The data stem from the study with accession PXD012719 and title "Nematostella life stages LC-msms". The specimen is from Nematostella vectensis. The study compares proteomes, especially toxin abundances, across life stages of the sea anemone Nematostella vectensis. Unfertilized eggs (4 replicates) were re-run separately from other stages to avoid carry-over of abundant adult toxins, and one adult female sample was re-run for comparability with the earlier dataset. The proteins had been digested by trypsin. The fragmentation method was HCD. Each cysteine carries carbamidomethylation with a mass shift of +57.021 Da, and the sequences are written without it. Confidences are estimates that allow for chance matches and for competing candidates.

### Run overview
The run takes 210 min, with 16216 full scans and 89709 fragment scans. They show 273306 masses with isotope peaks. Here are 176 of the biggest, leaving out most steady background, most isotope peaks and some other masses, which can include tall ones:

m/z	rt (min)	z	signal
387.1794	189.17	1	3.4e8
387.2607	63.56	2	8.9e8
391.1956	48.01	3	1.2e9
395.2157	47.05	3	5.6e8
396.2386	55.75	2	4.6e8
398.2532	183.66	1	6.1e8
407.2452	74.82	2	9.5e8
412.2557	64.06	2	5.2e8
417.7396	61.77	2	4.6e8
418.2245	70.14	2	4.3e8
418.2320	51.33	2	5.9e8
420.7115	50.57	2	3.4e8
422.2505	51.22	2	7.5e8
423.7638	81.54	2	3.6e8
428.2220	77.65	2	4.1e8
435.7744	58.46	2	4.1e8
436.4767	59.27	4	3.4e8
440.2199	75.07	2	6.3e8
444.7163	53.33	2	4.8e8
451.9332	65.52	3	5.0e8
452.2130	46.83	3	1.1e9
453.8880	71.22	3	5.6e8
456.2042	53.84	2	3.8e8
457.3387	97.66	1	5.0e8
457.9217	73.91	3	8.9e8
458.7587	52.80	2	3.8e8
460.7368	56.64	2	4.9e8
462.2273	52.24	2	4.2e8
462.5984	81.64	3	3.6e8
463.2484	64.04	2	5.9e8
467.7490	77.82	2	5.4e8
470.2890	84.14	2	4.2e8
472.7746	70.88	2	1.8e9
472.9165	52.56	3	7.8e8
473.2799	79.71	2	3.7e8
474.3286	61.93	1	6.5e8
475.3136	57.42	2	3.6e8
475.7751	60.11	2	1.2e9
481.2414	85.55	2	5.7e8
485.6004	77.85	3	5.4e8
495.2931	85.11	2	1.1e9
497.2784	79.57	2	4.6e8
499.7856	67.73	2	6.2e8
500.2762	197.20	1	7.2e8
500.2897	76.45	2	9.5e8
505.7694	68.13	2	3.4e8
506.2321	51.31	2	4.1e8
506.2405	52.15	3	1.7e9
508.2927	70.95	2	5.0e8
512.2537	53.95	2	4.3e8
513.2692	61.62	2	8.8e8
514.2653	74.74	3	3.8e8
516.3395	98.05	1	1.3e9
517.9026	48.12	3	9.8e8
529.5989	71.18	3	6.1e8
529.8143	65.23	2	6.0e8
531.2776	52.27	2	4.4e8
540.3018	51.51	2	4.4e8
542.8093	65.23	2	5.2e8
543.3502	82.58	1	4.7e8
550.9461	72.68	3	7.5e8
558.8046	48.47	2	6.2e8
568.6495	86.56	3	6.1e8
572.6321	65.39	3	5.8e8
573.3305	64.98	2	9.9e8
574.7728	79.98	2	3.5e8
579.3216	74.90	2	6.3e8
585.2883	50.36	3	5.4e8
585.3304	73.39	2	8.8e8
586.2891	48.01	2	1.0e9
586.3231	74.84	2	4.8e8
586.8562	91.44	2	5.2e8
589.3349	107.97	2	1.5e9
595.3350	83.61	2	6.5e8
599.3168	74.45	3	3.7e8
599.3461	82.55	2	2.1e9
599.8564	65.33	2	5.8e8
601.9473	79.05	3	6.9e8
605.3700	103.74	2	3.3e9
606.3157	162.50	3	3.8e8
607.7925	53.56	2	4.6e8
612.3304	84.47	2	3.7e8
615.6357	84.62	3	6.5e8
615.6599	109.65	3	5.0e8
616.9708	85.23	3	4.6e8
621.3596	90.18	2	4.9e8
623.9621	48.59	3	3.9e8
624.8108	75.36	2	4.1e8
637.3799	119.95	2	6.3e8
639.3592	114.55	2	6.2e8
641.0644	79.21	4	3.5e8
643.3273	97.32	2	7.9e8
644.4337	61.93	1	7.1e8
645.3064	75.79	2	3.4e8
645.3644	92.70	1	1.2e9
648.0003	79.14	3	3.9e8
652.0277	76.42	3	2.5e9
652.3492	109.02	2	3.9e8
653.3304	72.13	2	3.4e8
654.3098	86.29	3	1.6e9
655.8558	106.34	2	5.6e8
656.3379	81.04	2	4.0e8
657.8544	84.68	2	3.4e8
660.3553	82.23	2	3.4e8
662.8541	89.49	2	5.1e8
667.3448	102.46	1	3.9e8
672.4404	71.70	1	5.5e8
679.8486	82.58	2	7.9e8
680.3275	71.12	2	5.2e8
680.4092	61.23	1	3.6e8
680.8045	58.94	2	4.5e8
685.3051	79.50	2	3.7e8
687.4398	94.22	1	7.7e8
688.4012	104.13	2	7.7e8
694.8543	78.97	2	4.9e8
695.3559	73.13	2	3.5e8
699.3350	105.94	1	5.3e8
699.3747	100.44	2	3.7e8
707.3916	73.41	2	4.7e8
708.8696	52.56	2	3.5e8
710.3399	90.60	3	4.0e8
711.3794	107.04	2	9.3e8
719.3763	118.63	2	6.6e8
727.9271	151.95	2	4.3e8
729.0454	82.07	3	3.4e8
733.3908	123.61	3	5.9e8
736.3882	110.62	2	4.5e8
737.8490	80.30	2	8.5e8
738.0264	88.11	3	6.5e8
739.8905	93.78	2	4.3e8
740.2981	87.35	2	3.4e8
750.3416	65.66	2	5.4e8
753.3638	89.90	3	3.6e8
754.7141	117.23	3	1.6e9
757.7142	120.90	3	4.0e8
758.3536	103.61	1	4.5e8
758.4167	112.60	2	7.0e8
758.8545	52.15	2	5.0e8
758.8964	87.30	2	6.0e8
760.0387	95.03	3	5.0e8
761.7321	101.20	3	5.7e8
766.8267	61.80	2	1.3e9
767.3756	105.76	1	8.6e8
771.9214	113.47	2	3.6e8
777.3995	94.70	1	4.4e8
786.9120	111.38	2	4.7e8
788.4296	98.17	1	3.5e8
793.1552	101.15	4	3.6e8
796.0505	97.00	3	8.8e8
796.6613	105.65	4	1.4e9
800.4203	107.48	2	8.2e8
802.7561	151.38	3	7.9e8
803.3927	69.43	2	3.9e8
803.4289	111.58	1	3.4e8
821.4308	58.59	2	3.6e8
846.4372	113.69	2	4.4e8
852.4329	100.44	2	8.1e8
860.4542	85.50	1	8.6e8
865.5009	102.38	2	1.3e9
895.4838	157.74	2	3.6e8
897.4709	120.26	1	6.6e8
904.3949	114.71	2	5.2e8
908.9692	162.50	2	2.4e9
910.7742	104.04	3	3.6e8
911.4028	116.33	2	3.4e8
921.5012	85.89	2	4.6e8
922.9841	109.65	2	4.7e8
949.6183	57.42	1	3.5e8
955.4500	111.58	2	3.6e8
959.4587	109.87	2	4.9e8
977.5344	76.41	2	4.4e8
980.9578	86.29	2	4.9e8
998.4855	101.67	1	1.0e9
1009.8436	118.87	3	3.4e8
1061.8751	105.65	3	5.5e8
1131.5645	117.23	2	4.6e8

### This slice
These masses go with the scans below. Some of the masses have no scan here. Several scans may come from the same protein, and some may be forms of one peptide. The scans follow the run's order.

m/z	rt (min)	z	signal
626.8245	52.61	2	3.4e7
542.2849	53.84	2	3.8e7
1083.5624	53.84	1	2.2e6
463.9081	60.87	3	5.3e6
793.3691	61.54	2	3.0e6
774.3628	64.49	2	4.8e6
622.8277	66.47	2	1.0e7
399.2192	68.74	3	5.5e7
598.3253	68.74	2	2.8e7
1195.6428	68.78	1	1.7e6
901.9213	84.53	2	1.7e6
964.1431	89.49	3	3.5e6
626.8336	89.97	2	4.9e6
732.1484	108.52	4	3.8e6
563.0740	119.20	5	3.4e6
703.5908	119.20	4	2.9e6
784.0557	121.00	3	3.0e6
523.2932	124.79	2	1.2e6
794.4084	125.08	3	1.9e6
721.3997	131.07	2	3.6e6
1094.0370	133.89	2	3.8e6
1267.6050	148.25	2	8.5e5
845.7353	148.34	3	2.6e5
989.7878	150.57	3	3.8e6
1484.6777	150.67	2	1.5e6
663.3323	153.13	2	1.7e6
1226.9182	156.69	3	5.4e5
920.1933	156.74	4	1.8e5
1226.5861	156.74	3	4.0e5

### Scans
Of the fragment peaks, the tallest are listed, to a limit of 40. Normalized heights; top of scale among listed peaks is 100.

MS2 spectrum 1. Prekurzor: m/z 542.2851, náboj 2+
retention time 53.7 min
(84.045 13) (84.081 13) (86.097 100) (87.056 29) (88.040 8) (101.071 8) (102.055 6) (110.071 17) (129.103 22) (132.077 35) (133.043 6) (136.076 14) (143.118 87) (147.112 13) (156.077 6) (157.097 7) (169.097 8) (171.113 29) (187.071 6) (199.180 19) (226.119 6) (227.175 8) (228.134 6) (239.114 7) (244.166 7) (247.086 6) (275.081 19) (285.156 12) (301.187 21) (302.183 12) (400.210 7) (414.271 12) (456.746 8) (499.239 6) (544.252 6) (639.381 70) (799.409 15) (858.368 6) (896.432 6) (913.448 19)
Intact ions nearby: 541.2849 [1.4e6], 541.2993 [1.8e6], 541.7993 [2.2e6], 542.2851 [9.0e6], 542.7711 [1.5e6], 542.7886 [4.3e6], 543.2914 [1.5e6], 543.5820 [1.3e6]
ID: GLNCPQLGPK - very high, 99%
From: Calponin-homology (CH) domain-containing protein (NEMVEDRAFT_v1g203296, A7RWQ9)
Identified fragments:
* 84.045 = immonium Q-NH3
* 84.081 = immonium K-NH3
* 86.097 = immonium L/I
* 87.056 = immonium N
* 101.071 = immonium Q
* 129.103 = y_1-H2O
* 133.043 = immonium C(cam)
* 143.118 = a_2
* 147.112 = y_1
* 171.113 = b_2
* 226.119 = PQ internal
* 228.134 = LN internal
* 244.166 = y_2
* 247.086 = NC-CO internal
* 275.081 = NC internal
* 285.156 = b_3
* 301.187 = y_3
* 400.210 = y_7^2+
* 414.271 = y_4
* 639.381 = y_6
* 799.409 = y_7
* 896.432 = y_8-NH3
* 913.448 = y_8

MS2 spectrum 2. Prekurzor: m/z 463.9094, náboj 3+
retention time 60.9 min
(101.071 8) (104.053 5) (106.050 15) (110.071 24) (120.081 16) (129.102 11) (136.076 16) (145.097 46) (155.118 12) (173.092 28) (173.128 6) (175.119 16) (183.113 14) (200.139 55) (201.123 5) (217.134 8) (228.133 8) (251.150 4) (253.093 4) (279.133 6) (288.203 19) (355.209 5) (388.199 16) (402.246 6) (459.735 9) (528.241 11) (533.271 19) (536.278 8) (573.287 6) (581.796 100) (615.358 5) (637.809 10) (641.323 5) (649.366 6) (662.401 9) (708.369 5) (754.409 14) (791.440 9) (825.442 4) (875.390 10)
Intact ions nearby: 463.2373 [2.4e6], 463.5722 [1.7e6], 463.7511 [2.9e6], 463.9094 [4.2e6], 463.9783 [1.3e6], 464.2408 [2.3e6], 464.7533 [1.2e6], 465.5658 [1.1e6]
ID: NLPFSEREEIR - very high, 99%
From: HMG box domain-containing protein (NEMVEDRAFT_v1g88472, A7RP25)
Identified fragments:
* 120.081 = immonium F
* 175.119 = y_1
* 200.139 = a_2
* 228.133 = b_2
* 288.203 = y_2
* 388.199 = y_9^3+
* 459.735 = y_7^2+
* 533.271 = y_8^2+
* 573.287 = y_9-NH3^2+
* 581.796 = y_9^2+

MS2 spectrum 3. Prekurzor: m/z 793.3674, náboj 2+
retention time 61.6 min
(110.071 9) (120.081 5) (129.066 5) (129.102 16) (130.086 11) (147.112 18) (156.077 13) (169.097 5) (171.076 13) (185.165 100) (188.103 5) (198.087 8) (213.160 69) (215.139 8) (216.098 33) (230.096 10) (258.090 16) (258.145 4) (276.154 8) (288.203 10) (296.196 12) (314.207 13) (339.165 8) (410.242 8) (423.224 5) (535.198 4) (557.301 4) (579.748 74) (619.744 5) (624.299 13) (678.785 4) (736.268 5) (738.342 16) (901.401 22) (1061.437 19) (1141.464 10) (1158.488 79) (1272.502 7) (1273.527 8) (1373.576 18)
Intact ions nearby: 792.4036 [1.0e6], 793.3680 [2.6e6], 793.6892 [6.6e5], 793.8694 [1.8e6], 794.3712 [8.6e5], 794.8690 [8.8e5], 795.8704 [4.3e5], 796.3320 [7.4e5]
ID: VITNPCYNSNFEK - very high, 99%
From: Uncharacterized protein (NEMVEDRAFT_v1g236715, A7RX67)
Identified fragments:
* 120.081 = immonium F
* 129.102 = y_1-H2O
* 130.086 = y_1-NH3
* 147.112 = y_1
* 185.165 = a_2
* 188.103 = TN-CO internal
* 198.087 = TN-H2O internal
* 213.160 = b_2
* 215.139 = IT internal
* 216.098 = TN internal
* 230.096 = PC-CO internal
* 258.090 = PC internal
* 258.145 = y_2-H2O
* 276.154 = y_2
* 296.196 = b_3-H2O
* 314.207 = b_3
* 410.242 = b_4-H2O
* 423.224 = y_3
* 535.198 = NPCY internal
* 579.748 = y_9^2+
* 624.299 = y_5
* 678.785 = y_11-NH3^2+
* 736.268 = PCYNSN internal
* 738.342 = y_6
* 901.401 = y_7
* 1061.437 = y_8
* 1141.464 = y_9-NH3
* 1158.488 = y_9
* 1373.576 = y_11

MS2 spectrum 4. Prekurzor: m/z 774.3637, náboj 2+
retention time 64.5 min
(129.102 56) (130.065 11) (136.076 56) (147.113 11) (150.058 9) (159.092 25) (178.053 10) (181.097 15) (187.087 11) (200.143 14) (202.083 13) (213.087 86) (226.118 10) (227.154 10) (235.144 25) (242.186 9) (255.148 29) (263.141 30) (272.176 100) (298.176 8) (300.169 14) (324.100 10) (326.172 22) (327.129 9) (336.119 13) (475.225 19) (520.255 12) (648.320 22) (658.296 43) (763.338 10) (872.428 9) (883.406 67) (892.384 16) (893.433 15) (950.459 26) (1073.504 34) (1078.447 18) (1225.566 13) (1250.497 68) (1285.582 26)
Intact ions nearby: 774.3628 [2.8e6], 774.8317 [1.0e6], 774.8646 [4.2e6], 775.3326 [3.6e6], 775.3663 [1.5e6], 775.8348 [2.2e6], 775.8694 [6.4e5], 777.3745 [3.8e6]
ID: IKAENQGMSNPDIM - high, 85%
From: HMG box domain-containing protein (NEMVEDRAFT_v1g88472, A7RP25)
Identified fragments:
* 150.058 = y_1
* 242.186 = b_2
* 263.141 = y_2
* 475.225 = y_4
* 872.428 = b_8
* 1073.504 = b_10
* 1285.582 = b_12

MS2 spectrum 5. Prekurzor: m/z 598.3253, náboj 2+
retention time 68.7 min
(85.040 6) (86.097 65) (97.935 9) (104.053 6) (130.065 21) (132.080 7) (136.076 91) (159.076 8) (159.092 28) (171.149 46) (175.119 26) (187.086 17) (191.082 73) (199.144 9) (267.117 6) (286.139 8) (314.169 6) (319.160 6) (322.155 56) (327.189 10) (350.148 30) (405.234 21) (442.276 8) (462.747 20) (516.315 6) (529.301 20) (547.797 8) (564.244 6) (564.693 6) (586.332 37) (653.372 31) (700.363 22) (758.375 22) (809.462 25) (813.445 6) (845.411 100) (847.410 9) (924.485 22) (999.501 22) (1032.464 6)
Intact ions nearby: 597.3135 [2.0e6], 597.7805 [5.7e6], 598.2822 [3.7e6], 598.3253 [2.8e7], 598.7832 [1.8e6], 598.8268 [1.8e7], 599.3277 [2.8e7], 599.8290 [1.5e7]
ID: TGIDGVHDILR - very high, 99%
From: Calponin-homology (CH) domain-containing protein (NEMVEDRAFT_v1g203296, A7RWQ9)
Identified fragments:
* 86.097 = immonium L/I
* 159.076 = b_2
* 175.119 = y_1
* 286.139 = GID internal
* 327.189 = y_5^2+
* 405.234 = y_7^2+
* 462.747 = y_8^2+
* 516.315 = y_4
* 547.797 = y_10^2+
* 653.372 = y_5
* 809.462 = y_7
* 924.485 = y_8

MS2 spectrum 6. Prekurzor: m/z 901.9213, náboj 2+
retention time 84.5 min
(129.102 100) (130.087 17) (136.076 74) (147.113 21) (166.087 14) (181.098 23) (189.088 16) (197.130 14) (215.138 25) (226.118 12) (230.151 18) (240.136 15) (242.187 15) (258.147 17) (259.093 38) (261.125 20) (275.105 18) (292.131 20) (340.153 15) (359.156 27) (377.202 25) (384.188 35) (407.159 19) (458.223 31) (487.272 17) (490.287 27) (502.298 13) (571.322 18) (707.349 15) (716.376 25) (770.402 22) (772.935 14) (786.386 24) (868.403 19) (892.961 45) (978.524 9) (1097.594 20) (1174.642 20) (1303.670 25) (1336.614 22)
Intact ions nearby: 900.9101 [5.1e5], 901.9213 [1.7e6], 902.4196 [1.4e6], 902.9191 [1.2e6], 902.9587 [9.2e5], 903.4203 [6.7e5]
ID: YQDFASRPQQDISTF - moderate, 70%
From: Sestrin (NEMVEDRAFT_v1g188161, A7SCG7), if the peptide is right
Identified fragments:
* 136.076 = immonium Y
* 166.087 = y_1
* 275.105 = b_2-NH3
* 292.131 = b_2
* 407.159 = b_3
* 868.403 = b_7
* 1336.614 = b_11

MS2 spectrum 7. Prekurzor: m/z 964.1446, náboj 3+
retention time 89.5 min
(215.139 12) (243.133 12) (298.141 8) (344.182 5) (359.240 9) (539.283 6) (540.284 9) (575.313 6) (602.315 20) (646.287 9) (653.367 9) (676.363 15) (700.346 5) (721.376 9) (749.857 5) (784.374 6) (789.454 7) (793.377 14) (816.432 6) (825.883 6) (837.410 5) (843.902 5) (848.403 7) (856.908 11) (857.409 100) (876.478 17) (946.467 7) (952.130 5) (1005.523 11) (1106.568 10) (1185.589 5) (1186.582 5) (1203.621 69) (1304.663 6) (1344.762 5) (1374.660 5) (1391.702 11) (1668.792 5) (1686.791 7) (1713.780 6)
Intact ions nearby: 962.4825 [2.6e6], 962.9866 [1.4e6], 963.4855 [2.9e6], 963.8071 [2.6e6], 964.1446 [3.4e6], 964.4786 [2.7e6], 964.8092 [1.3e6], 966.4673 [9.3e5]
ID: LESGELAHFKDEAASTPTESLTTDLAR with an M+1 precursor - very high, 99%
From: Sestrin (NEMVEDRAFT_v1g188161, A7SCG7)
Identified fragments:
* 215.139 = a_2
* 243.133 = b_2
* 359.240 = y_3
* 575.313 = y_5
* 602.315 = y_11^2+
* 676.363 = y_6
* 700.346 = b_7
* 749.857 = b_14^2+
* 784.374 = b_15-H2O^2+
* 789.454 = y_7
* 793.377 = b_15^2+
* 837.410 = b_8
* 843.902 = b_16^2+
* 876.478 = y_8
* 1005.523 = y_9
* 1106.568 = y_10
* 1203.621 = y_11
* 1304.663 = y_12
* 1391.702 = y_13
* 1668.792 = b_16-H2O
* 1686.791 = b_16

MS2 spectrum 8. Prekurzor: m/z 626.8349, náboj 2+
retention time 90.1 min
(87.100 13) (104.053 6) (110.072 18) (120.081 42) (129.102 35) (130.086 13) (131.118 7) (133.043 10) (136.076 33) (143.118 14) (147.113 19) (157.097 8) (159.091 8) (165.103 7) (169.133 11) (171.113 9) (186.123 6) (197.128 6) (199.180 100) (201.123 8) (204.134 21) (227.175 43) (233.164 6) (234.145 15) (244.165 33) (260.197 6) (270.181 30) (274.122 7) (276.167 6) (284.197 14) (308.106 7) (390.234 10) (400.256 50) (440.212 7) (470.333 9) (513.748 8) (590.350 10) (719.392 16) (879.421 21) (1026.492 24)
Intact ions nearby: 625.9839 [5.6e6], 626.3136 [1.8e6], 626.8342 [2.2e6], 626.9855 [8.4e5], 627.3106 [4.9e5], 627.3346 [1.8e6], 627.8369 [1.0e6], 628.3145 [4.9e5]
ID: LLFCESLGVSK - very high, 99%
From: Calponin-homology (CH) domain-containing protein (NEMVEDRAFT_v1g203296, A7RWQ9)
Identified fragments:
* 120.081 = immonium F
* 129.102 = y_1-H2O
* 130.086 = y_1-NH3
* 133.043 = immonium C(cam)
* 143.118 = LG-CO internal
* 147.113 = y_1
* 157.097 = GV internal
* 171.113 = LG internal
* 199.180 = a_2
* 201.123 = SL internal
* 227.175 = b_2
* 234.145 = y_2
* 270.181 = LGV internal
* 308.106 = FC internal
* 390.234 = y_4
* 440.212 = y_8^2+
* 513.748 = y_9^2+
* 590.350 = y_6
* 719.392 = y_7
* 879.421 = y_8
* 1026.492 = y_9

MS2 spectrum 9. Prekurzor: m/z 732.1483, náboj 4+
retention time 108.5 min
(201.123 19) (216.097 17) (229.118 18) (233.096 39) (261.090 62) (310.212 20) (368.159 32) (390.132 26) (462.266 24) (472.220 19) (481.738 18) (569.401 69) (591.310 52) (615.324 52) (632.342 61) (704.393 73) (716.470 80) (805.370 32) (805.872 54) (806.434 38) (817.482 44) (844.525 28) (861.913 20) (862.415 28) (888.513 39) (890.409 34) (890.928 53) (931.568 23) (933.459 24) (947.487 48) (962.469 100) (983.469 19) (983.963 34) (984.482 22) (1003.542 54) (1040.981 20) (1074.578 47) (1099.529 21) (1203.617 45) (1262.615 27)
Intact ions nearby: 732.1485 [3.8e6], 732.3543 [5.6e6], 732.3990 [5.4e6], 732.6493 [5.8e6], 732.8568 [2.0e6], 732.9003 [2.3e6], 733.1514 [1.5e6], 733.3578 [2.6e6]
ID: KNEFIPTDLDIRPAPGETSQFPVLIK - low, 60%
From: Peptidase M16 middle/third domain-containing protein (NEMVEDRAFT_v1g148988, A7T7K7), if the peptide is right
Identified fragments:
* 310.212 = PVL internal
* 569.401 = y_5
* 632.342 = b_5
* 716.470 = y_6
* 844.525 = y_7
* 931.568 = y_8
* 947.487 = b_17^2+
Probably mixed in: MEEADALIESLSR, 2+, precursor 732.35. Ions: b_2 261.090, b_3 390.132, y_4 462.266, y_5 591.310, y_6 704.393, y_7 817.482, y_8 888.513, y_9 1003.542, y_10 1074.578, y_11 1203.617

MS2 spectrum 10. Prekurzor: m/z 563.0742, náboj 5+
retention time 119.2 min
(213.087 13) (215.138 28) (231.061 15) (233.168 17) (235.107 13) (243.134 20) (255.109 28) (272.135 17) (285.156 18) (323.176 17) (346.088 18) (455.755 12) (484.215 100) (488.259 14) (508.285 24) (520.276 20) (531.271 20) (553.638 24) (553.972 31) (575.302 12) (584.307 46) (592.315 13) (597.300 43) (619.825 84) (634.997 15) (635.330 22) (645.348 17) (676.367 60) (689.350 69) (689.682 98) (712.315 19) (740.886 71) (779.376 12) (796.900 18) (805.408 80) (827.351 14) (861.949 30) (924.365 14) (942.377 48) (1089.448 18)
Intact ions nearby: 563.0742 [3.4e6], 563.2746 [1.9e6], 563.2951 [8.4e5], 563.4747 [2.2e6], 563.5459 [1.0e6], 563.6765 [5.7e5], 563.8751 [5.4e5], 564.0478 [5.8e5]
ID: DRPDIDDDFLEELAQEMHRPLTR - very high, 99%
From: E3 UFM1-protein ligase 1 homolog (v1g184952, A7S2N8)
Identified fragments:
* 213.087 = PD internal
* 215.138 = LT internal
* 231.061 = DD internal
* 243.134 = LE internal
* 255.109 = b_2-NH3
* 272.135 = b_2
* 346.088 = DDD internal
* 455.755 = y_7^2+
* 484.215 = b_4
* 520.276 = y_8^2+
* 575.302 = y_9-H2O^2+
* 584.307 = y_9^2+
* 597.300 = b_5
* 619.825 = y_10^2+
* 676.367 = y_11^2+
* 740.886 = y_12^2+
* 796.900 = y_13-NH3^2+
* 805.408 = y_13^2+
* 827.351 = b_7
* 861.949 = y_14^2+
* 924.365 = b_8-H2O
* 942.377 = b_8
* 1089.448 = b_9

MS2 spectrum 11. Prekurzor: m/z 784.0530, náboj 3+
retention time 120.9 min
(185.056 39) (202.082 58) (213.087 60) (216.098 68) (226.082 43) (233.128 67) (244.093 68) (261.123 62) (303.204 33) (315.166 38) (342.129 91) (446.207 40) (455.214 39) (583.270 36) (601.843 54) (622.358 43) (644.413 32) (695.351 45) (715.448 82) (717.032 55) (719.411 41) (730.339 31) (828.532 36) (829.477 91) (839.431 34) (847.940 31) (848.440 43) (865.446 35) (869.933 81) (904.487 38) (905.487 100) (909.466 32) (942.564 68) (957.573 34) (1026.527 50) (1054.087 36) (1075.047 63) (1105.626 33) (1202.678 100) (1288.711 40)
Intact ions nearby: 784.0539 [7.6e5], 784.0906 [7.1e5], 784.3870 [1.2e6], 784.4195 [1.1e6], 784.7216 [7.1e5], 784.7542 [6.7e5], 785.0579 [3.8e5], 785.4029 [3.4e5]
ID: SNPDELQFMTTEEIAEVLRK - high, 90%
From: E3 UFM1-protein ligase 1 homolog (v1g184952, A7S2N8)
Identified fragments:
* 185.056 = b_2-NH3
* 202.082 = b_2
* 342.129 = PDE internal
* 455.214 = PDEL internal
* 583.270 = PDELQ internal
* 644.413 = y_5
* 715.448 = y_6
* 717.032 = y_18^3+
* 730.339 = PDELQF internal
* 828.532 = y_7
* 839.431 = y_14-NH3^2+
* 847.940 = y_14^2+
* 848.440 = y_14^2+ M+1
* 904.487 = y_15^2+
* 957.573 = y_8
* 1026.527 = y_17^2+
* 1075.047 = y_18^2+
* 1288.711 = y_11
Probably mixed in: NEPLKGPEPWPYIGNLLEVGK, 3+, precursor 784.09. Ions: b_2 244.093, y_3 303.204, y_8 829.477, b_8 865.446, y_9 942.564, y_10 1105.626, y_11 1202.678

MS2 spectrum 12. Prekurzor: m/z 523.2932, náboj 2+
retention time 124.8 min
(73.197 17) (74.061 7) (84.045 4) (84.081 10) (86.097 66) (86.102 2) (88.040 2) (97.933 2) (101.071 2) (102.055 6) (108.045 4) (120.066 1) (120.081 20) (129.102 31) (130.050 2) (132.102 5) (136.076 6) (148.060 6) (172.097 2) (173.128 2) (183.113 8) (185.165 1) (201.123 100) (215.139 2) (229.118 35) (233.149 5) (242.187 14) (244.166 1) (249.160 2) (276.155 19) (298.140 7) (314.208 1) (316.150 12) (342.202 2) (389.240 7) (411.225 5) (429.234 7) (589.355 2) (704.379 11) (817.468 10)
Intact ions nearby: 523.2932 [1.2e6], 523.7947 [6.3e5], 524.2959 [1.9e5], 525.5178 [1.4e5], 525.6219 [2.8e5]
ID: DLLDSILKE - very high, 99%
From: Cyanocobalamin reductase (cyanide-eliminating) (NEMVEDRAFT_v1g110826, A7SAA7)
Identified fragments:
* 84.045 = immonium E-H2O
* 84.081 = immonium K-NH3
* 86.097 = immonium L/I
* 88.040 = a_1
* 102.055 = immonium E
* 130.050 = y_1-H2O
* 148.060 = y_1
* 201.123 = a_2
* 229.118 = b_2
* 242.187 = LK internal
* 276.155 = y_2
* 298.140 = LDS-H2O internal
* 314.208 = a_3
* 316.150 = LDS internal
* 342.202 = b_3
* 389.240 = y_3
* 429.234 = LLDS internal
* 589.355 = y_5
* 704.379 = y_6
* 817.468 = y_7

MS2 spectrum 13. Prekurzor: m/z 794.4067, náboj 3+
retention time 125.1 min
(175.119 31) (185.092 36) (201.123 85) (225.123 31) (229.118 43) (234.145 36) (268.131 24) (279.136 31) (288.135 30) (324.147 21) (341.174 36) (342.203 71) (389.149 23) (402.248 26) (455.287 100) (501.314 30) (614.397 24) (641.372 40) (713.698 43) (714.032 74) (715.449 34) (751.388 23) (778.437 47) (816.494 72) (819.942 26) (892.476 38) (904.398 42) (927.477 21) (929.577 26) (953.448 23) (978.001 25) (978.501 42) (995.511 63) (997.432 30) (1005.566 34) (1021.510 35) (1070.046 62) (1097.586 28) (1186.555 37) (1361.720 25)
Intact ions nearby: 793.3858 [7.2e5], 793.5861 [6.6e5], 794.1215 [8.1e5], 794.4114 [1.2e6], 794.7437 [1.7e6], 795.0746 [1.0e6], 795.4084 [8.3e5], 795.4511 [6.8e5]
ID: (+42.01)-SIPSTSEYLNELLNDKTTVSK - high, 90%
From: K Homology domain-containing protein (NEMVEDRAFT_v1g222761, A7T5W9)
Identified fragments:
* 225.123 = b_2-H2O
* 234.145 = y_2
* 713.698 = y_19^3+
* 714.032 = y_19^3+ M+1
* 751.388 = y_20^3+
* 778.437 = y_7
* 892.476 = y_8
* 927.477 = y_16^2+
* 978.001 = y_17^2+
* 978.501 = y_17^2+ M+1
* 1005.566 = y_9
* 1021.510 = y_18^2+
* 1070.046 = y_19^2+
* 1361.720 = y_12
Probably mixed in: KPLVIIAEDVDGEALTTLVLNR, 3+, precursor 793.79. Ions: y_1 175.119, y_3 402.248, y_4 501.314, y_5 614.397, y_6 715.449, y_7 816.494, y_8 929.577

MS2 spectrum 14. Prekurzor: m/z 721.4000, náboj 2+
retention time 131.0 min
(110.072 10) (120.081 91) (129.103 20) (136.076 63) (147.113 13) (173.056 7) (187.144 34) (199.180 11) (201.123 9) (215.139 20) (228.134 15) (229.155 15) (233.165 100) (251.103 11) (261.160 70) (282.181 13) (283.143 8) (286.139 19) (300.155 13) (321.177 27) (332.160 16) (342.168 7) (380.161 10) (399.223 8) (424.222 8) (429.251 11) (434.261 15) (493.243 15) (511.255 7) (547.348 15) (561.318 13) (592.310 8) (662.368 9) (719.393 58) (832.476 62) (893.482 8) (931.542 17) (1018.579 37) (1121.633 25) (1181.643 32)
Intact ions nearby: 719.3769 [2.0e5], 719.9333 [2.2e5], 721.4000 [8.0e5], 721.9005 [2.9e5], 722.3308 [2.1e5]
ID: LFYSVIGDLLSSK - very high, 99%
From: E3 UFM1-protein ligase 1 homolog (v1g184952, A7S2N8)
Identified fragments:
* 120.081 = immonium F
* 129.103 = y_1-H2O
* 136.076 = immonium Y
* 147.113 = y_1
* 173.056 = GD internal
* 201.123 = LS internal
* 233.165 = a_2
* 251.103 = YS internal
* 261.160 = b_2
* 286.139 = IGD internal
* 321.177 = y_3
* 399.223 = IGDL internal
* 424.222 = b_3
* 434.261 = y_4
* 493.243 = b_4-H2O
* 511.255 = b_4
* 547.348 = y_5
* 592.310 = b_5-H2O
* 662.368 = y_6
* 719.393 = y_7
* 832.476 = y_8
* 931.542 = y_9
* 1018.579 = y_10
* 1121.633 = b_10
* 1181.643 = y_11

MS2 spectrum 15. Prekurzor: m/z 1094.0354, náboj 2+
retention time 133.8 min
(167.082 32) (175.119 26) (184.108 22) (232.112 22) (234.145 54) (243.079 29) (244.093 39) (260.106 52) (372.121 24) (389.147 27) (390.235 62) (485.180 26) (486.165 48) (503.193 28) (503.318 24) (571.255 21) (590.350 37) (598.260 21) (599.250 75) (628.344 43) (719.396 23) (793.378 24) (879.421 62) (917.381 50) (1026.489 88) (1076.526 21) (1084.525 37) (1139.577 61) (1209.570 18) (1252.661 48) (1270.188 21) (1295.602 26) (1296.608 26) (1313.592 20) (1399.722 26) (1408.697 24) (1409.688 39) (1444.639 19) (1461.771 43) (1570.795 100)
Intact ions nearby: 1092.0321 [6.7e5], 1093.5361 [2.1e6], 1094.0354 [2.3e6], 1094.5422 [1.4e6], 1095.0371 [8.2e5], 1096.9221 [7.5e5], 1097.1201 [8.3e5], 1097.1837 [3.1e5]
ID: QMENIGNFLLFCESLGVSK with an M+1 precursor - very high, 99%
From: Calponin-homology (CH) domain-containing protein (NEMVEDRAFT_v1g203296, A7RWQ9)
Identified fragments:
* 232.112 = a_2
* 234.145 = y_2
* 243.079 = b_2-NH3
* 244.093 = EN internal
* 260.106 = b_2
* 372.121 = b_3-NH3
* 389.147 = b_3
* 390.235 = y_4
* 485.180 = b_4-H2O
* 486.165 = b_4-NH3
* 503.193 = b_4
* 503.318 = y_5
* 590.350 = y_6
* 598.260 = b_5-H2O
* 599.250 = b_5-NH3
* 719.396 = y_7
* 879.421 = y_8
* 917.381 = b_8-NH3
* 1026.489 = y_9
* 1084.525 = precursor-H2O^2+
* 1139.577 = y_10
* 1252.661 = y_11
* 1399.722 = y_12
* 1570.795 = y_14

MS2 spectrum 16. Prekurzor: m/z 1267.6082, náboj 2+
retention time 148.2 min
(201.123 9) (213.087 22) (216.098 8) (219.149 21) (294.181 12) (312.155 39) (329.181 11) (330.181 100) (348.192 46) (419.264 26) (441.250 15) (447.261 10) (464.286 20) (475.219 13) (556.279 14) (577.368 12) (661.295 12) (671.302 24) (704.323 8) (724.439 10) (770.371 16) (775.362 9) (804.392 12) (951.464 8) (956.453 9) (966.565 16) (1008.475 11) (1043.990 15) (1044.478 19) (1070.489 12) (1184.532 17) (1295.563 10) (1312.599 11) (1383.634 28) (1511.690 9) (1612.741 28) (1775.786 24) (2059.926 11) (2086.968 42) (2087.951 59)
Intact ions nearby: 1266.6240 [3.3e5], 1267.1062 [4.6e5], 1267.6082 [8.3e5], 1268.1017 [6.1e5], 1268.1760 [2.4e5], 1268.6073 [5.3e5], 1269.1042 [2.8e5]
ID: ISFVPDVYTQAQNNWVDDFFK with an M+1 precursor - very high, 99%
From: E3 UFM1-protein ligase 1 homolog (v1g184952, A7S2N8)
Identified fragments:
* 201.123 = b_2
* 213.087 = PD internal
* 294.181 = y_2
* 312.155 = VPD internal
* 330.181 = b_3-H2O
* 348.192 = b_3
* 419.264 = a_4
* 441.250 = y_3
* 447.261 = b_4
* 475.219 = PDVY internal
* 556.279 = y_4
* 671.302 = y_5
* 704.323 = PDVYTQ internal
* 770.371 = y_6
* 956.453 = y_7
* 1043.990 = y_17^2+
* 1070.489 = y_8
* 1184.532 = y_9
* 1295.563 = y_10-NH3
* 1312.599 = y_10
* 1383.634 = y_11
* 1511.690 = y_12
* 1612.741 = y_13
* 1775.786 = y_14
* 2086.968 = y_17

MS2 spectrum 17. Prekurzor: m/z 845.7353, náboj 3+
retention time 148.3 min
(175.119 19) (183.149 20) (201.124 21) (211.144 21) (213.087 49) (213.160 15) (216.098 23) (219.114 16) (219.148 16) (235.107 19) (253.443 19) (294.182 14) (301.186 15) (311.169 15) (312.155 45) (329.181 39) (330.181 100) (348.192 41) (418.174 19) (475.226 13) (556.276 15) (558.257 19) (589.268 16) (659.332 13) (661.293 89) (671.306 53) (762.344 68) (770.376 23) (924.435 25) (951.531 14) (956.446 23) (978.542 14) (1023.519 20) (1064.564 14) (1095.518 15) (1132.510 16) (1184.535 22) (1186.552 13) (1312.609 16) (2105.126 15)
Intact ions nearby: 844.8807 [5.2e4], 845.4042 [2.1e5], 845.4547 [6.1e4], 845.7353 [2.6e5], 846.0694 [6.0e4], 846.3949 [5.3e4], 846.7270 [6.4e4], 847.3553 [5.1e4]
ID: ISFVPDVYTQ(+0.98)AQNNWVDDFFK with an M+1 precursor - low, 60%; ISFVPDVYTQAQNNWVDDFFK with an M+2 precursor - very low, 20%; ISFVPDVYTQAQ(+0.98)NNWVDDFFK with an M+1 precursor - very low, 10%
The 1 Da shift has two readings: isotope or deamidation.
From: E3 UFM1-protein ligase 1 homolog (v1g184952, A7S2N8)
Identified fragments (first sequence):
* 201.124 = b_2
* 294.182 = y_2
* 312.155 = VPD internal
* 330.181 = b_3-H2O
* 348.192 = b_3
* 556.276 = y_4
* 659.332 = b_6
* 671.306 = y_5
* 770.376 = y_6
* 956.446 = y_7
* 1184.535 = y_9
* 1312.609 = y_10

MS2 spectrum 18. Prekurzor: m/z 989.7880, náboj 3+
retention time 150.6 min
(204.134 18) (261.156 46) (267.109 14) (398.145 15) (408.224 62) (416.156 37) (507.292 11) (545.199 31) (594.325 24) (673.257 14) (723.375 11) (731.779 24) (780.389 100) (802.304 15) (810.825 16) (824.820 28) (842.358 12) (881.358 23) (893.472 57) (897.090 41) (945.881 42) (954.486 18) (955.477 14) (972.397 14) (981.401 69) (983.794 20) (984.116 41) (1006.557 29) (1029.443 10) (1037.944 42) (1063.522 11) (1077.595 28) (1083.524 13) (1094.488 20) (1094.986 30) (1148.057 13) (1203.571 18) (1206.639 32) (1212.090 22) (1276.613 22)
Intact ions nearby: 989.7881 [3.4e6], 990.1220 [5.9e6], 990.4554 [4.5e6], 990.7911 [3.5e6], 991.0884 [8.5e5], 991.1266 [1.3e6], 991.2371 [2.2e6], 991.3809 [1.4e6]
ID: YDHEQEEEMRDWIEALLGESVFGGK - very high, 99%
From: Calponin-homology (CH) domain-containing protein (NEMVEDRAFT_v1g203296, A7RWQ9)
Identified fragments:
* 204.134 = y_2
* 261.156 = y_3
* 267.109 = HE internal
* 398.145 = b_3-H2O
* 408.224 = y_4
* 416.156 = b_3
* 507.292 = y_5
* 545.199 = b_4
* 594.325 = y_6
* 673.257 = b_5
* 731.779 = b_11^2+
* 780.389 = y_8
* 802.304 = b_6
* 824.820 = b_12^2+
* 881.358 = b_13^2+
* 893.472 = y_9
* 897.090 = y_23^3+
* 945.881 = b_14^2+
* 954.486 = y_17^2+
* 972.397 = b_15-H2O^2+
* 981.401 = b_15^2+
* 984.116 = precursor-NH3^3+
* 1006.557 = y_10
* 1037.944 = b_16^2+
* 1077.595 = y_11
* 1083.524 = y_19^2+
* 1094.488 = b_17^2+
* 1094.986 = b_17^2+ M+1
* 1148.057 = y_20^2+
* 1203.571 = y_21-NH3^2+
* 1206.639 = y_12
* 1212.090 = y_21^2+
* 1276.613 = y_22^2+

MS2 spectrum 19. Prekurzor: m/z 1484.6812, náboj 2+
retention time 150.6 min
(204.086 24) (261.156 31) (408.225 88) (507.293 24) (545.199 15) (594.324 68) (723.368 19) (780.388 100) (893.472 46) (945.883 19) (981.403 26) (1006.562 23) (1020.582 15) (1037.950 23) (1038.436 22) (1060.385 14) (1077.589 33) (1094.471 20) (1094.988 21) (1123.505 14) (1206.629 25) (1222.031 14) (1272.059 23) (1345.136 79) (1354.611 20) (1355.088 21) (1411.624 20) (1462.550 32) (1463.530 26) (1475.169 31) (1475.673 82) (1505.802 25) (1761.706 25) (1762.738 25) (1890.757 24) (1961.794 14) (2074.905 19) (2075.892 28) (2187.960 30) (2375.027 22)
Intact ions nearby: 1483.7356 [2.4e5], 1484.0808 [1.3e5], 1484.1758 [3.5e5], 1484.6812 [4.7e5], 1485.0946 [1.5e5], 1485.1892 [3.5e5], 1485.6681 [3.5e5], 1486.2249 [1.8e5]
ID: YDHEQEEEMRDWIEALLGESVFGGK with an M+1 precursor - very high, 99%
From: Calponin-homology (CH) domain-containing protein (NEMVEDRAFT_v1g203296, A7RWQ9)
Identified fragments:
* 261.156 = y_3
* 408.225 = y_4
* 507.293 = y_5
* 545.199 = b_4
* 594.324 = y_6
* 723.368 = y_7
* 780.388 = y_8
* 893.472 = y_9
* 945.883 = b_14^2+
* 981.403 = b_15^2+
* 1006.562 = y_10
* 1037.950 = b_16^2+
* 1060.385 = b_8
* 1077.589 = y_11
* 1206.629 = y_12
* 1222.031 = b_20-H2O^2+
* 1272.059 = b_21-NH3^2+
* 1345.136 = y_23^2+
* 1462.550 = b_11
* 1475.169 = precursor-H2O^2+
* 1475.673 = precursor-NH3^2+
* 1505.802 = y_14
* 1761.706 = b_13
* 1890.757 = b_14
* 1961.794 = b_15
* 2187.960 = b_17

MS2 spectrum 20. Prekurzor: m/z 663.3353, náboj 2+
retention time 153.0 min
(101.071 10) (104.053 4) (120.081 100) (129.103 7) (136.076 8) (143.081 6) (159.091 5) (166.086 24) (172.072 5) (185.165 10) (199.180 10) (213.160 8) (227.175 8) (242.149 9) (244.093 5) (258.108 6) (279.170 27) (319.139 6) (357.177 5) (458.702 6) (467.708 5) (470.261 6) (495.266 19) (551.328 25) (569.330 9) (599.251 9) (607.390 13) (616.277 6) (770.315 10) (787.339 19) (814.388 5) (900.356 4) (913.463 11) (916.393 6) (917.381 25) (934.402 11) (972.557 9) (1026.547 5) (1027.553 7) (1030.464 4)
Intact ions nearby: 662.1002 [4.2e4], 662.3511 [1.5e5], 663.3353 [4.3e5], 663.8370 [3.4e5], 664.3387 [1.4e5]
ID: QMENIGNFLLF - very high, 99%
From: Calponin-homology (CH) domain-containing protein (NEMVEDRAFT_v1g203296, A7RWQ9)
Identified fragments:
* 101.071 = a_1
* 104.053 = immonium M
* 120.081 = immonium F
* 166.086 = y_1
* 172.072 = GN internal
* 199.180 = LL-CO internal
* 227.175 = LL internal
* 244.093 = EN internal
* 279.170 = y_2
* 319.139 = GNF internal
* 357.177 = ENI internal
* 599.251 = b_5-NH3
* 616.277 = b_5
* 770.315 = b_7-NH3
* 787.339 = b_7
* 916.393 = b_8-H2O
* 917.381 = b_8-NH3
* 934.402 = b_8
* 1030.464 = b_9-NH3

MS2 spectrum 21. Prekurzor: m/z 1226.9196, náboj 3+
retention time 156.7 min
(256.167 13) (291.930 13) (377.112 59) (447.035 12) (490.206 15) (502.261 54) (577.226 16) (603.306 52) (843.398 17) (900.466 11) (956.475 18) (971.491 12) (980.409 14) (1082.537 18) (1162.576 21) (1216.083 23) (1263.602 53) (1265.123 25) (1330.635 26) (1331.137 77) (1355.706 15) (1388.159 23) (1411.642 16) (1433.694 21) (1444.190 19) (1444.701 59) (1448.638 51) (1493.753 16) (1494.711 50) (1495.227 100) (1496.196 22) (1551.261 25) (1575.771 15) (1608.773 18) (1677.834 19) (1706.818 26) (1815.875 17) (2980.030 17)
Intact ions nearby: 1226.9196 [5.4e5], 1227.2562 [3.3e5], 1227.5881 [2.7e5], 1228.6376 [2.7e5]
ID: TVCTDITNLMVNMLAADHMLAVTDETTITPETR with an M+1 precursor - high, 90%
From: E3 UFM1-protein ligase 1 homolog (v1g184952, A7S2N8)
Identified fragments:
* 377.112 = CTD internal
* 502.261 = y_4
* 577.226 = b_5
* 603.306 = y_5
* 900.466 = y_8-H2O
* 1263.602 = y_11
* 1265.123 = y_23^2+
* 1330.635 = y_24^2+
* 1331.137 = y_24^2+ M+1
* 1433.694 = y_13
* 1444.190 = y_26^2+
* 1444.701 = y_26^2+ M+1
* 1494.711 = y_27^2+
* 1551.261 = y_28^2+
* 1608.773 = y_29^2+

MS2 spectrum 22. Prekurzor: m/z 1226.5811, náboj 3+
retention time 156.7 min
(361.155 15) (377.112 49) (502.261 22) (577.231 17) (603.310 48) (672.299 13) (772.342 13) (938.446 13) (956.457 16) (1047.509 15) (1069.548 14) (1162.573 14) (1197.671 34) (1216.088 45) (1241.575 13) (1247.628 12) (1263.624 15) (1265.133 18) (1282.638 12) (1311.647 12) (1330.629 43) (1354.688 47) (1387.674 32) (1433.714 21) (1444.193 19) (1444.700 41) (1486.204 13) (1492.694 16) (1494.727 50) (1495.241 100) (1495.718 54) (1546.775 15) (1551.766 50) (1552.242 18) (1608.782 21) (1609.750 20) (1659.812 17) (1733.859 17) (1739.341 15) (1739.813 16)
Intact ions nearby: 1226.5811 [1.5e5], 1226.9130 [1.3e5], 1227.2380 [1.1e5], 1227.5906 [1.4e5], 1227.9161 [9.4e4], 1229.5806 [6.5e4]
ID: TVCTDITNLMVNMLAADHMLAVTDETTITPETR - high, 90%
From: E3 UFM1-protein ligase 1 homolog (v1g184952, A7S2N8)
Identified fragments:
* 361.155 = b_3
* 377.112 = CTD internal
* 502.261 = y_4
* 577.231 = b_5
* 603.310 = y_5
* 672.299 = b_6-H2O
* 956.457 = y_17-H2O^2+
* 1162.573 = y_10
* 1263.624 = y_11
* 1265.133 = y_23^2+
* 1330.629 = y_24^2+
* 1433.714 = y_13
* 1444.193 = y_26^2+
* 1444.700 = y_26^2+ M+1
* 1486.204 = y_27-NH3^2+
* 1494.727 = y_27^2+
* 1495.241 = y_27^2+ M+1
* 1546.775 = y_14
* 1608.782 = y_29^2+
* 1659.812 = b_15-H2O
* 1739.341 = y_31^2+

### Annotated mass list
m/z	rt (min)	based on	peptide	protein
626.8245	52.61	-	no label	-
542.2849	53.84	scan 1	GLNCPQLGPK	Calponin-homology (CH) domain-containing protein (A7RWQ9)
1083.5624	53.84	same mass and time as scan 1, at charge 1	GLNCPQLGPK	Calponin-homology (CH) domain-containing protein (A7RWQ9)
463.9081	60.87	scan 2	NLPFSEREEIR	HMG box domain-containing protein (A7RP25)
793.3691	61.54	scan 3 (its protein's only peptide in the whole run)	VITNPCYNSNFEK	Uncharacterized protein (A7RX67) (rests on one peptide)
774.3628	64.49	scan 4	IKAENQGMSNPDIM	HMG box domain-containing protein (A7RP25)
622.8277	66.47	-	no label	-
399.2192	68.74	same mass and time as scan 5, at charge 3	TGIDGVHDILR	Calponin-homology (CH) domain-containing protein (A7RWQ9)
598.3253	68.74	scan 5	TGIDGVHDILR	Calponin-homology (CH) domain-containing protein (A7RWQ9)
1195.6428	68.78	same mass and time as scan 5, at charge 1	TGIDGVHDILR	Calponin-homology (CH) domain-containing protein (A7RWQ9)
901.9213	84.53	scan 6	YQDFASRPQQDISTF (uncertain)	Sestrin (A7SCG7), if the peptide is right
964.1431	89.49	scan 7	LESGELAHFKDEAASTPTESLTTDLAR with an M+1 precursor	Sestrin (A7SCG7)
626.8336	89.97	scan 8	LLFCESLGVSK	Calponin-homology (CH) domain-containing protein (A7RWQ9)
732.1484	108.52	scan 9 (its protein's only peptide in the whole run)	KNEFIPTDLDIRPAPGETSQFPVLIK (uncertain)	Peptidase M16 middle/third domain-containing protein (A7T7K7), if the peptide is right (rests on one peptide)
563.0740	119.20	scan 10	DRPDIDDDFLEELAQEMHRPLTR	v1g184952
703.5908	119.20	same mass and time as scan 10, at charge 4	DRPDIDDDFLEELAQEMHRPLTR	v1g184952
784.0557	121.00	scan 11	SNPDELQFMTTEEIAEVLRK	v1g184952
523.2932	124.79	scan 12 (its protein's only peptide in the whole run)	DLLDSILKE	Cyanocobalamin reductase (cyanide-eliminating) (A7SAA7) (rests on one peptide)
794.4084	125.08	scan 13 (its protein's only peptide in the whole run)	(+42.01)-SIPSTSEYLNELLNDKTTVSK	K Homology domain-containing protein (A7T5W9) (rests on one peptide)
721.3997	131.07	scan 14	LFYSVIGDLLSSK	v1g184952
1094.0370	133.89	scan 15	QMENIGNFLLFCESLGVSK with an M+1 precursor	Calponin-homology (CH) domain-containing protein (A7RWQ9)
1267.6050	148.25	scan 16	ISFVPDVYTQAQNNWVDDFFK with an M+1 precursor	v1g184952
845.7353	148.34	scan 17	ISFVPDVYTQ(+0.98)AQNNWVDDFFK with an M+1 precursor (uncertain)	v1g184952
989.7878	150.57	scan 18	YDHEQEEEMRDWIEALLGESVFGGK	Calponin-homology (CH) domain-containing protein (A7RWQ9)
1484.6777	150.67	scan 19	YDHEQEEEMRDWIEALLGESVFGGK with an M+1 precursor	Calponin-homology (CH) domain-containing protein (A7RWQ9)
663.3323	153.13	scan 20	QMENIGNFLLF	Calponin-homology (CH) domain-containing protein (A7RWQ9)
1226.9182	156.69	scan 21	TVCTDITNLMVNMLAADHMLAVTDETTITPETR with an M+1 precursor	v1g184952
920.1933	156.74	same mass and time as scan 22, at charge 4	TVCTDITNLMVNMLAADHMLAVTDETTITPETR	v1g184952
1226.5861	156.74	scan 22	TVCTDITNLMVNMLAADHMLAVTDETTITPETR	v1g184952

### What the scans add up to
- Scans 1, 5, 8, 15, 18, 19 and 20: 6 peptides of Calponin-homology (CH) domain-containing protein (NEMVEDRAFT_v1g203296, A7RWQ9). These scans cover residues 22-57, 84-102 and 135-144 of its 167 residues.
- Scans 2 and 4: 2 peptides of HMG box domain-containing protein (NEMVEDRAFT_v1g88472, A7RP25). These scans cover residues 30-43 and 52-62 of its 186 residues.
- Scans 10, 11, 14, 16, 17, 21 and 22: 5 peptides of E3 UFM1-protein ligase 1 homolog (v1g184952, A7S2N8). These scans cover residues 218-230, 243-263, 470-512 and 572-604 of its 790 residues.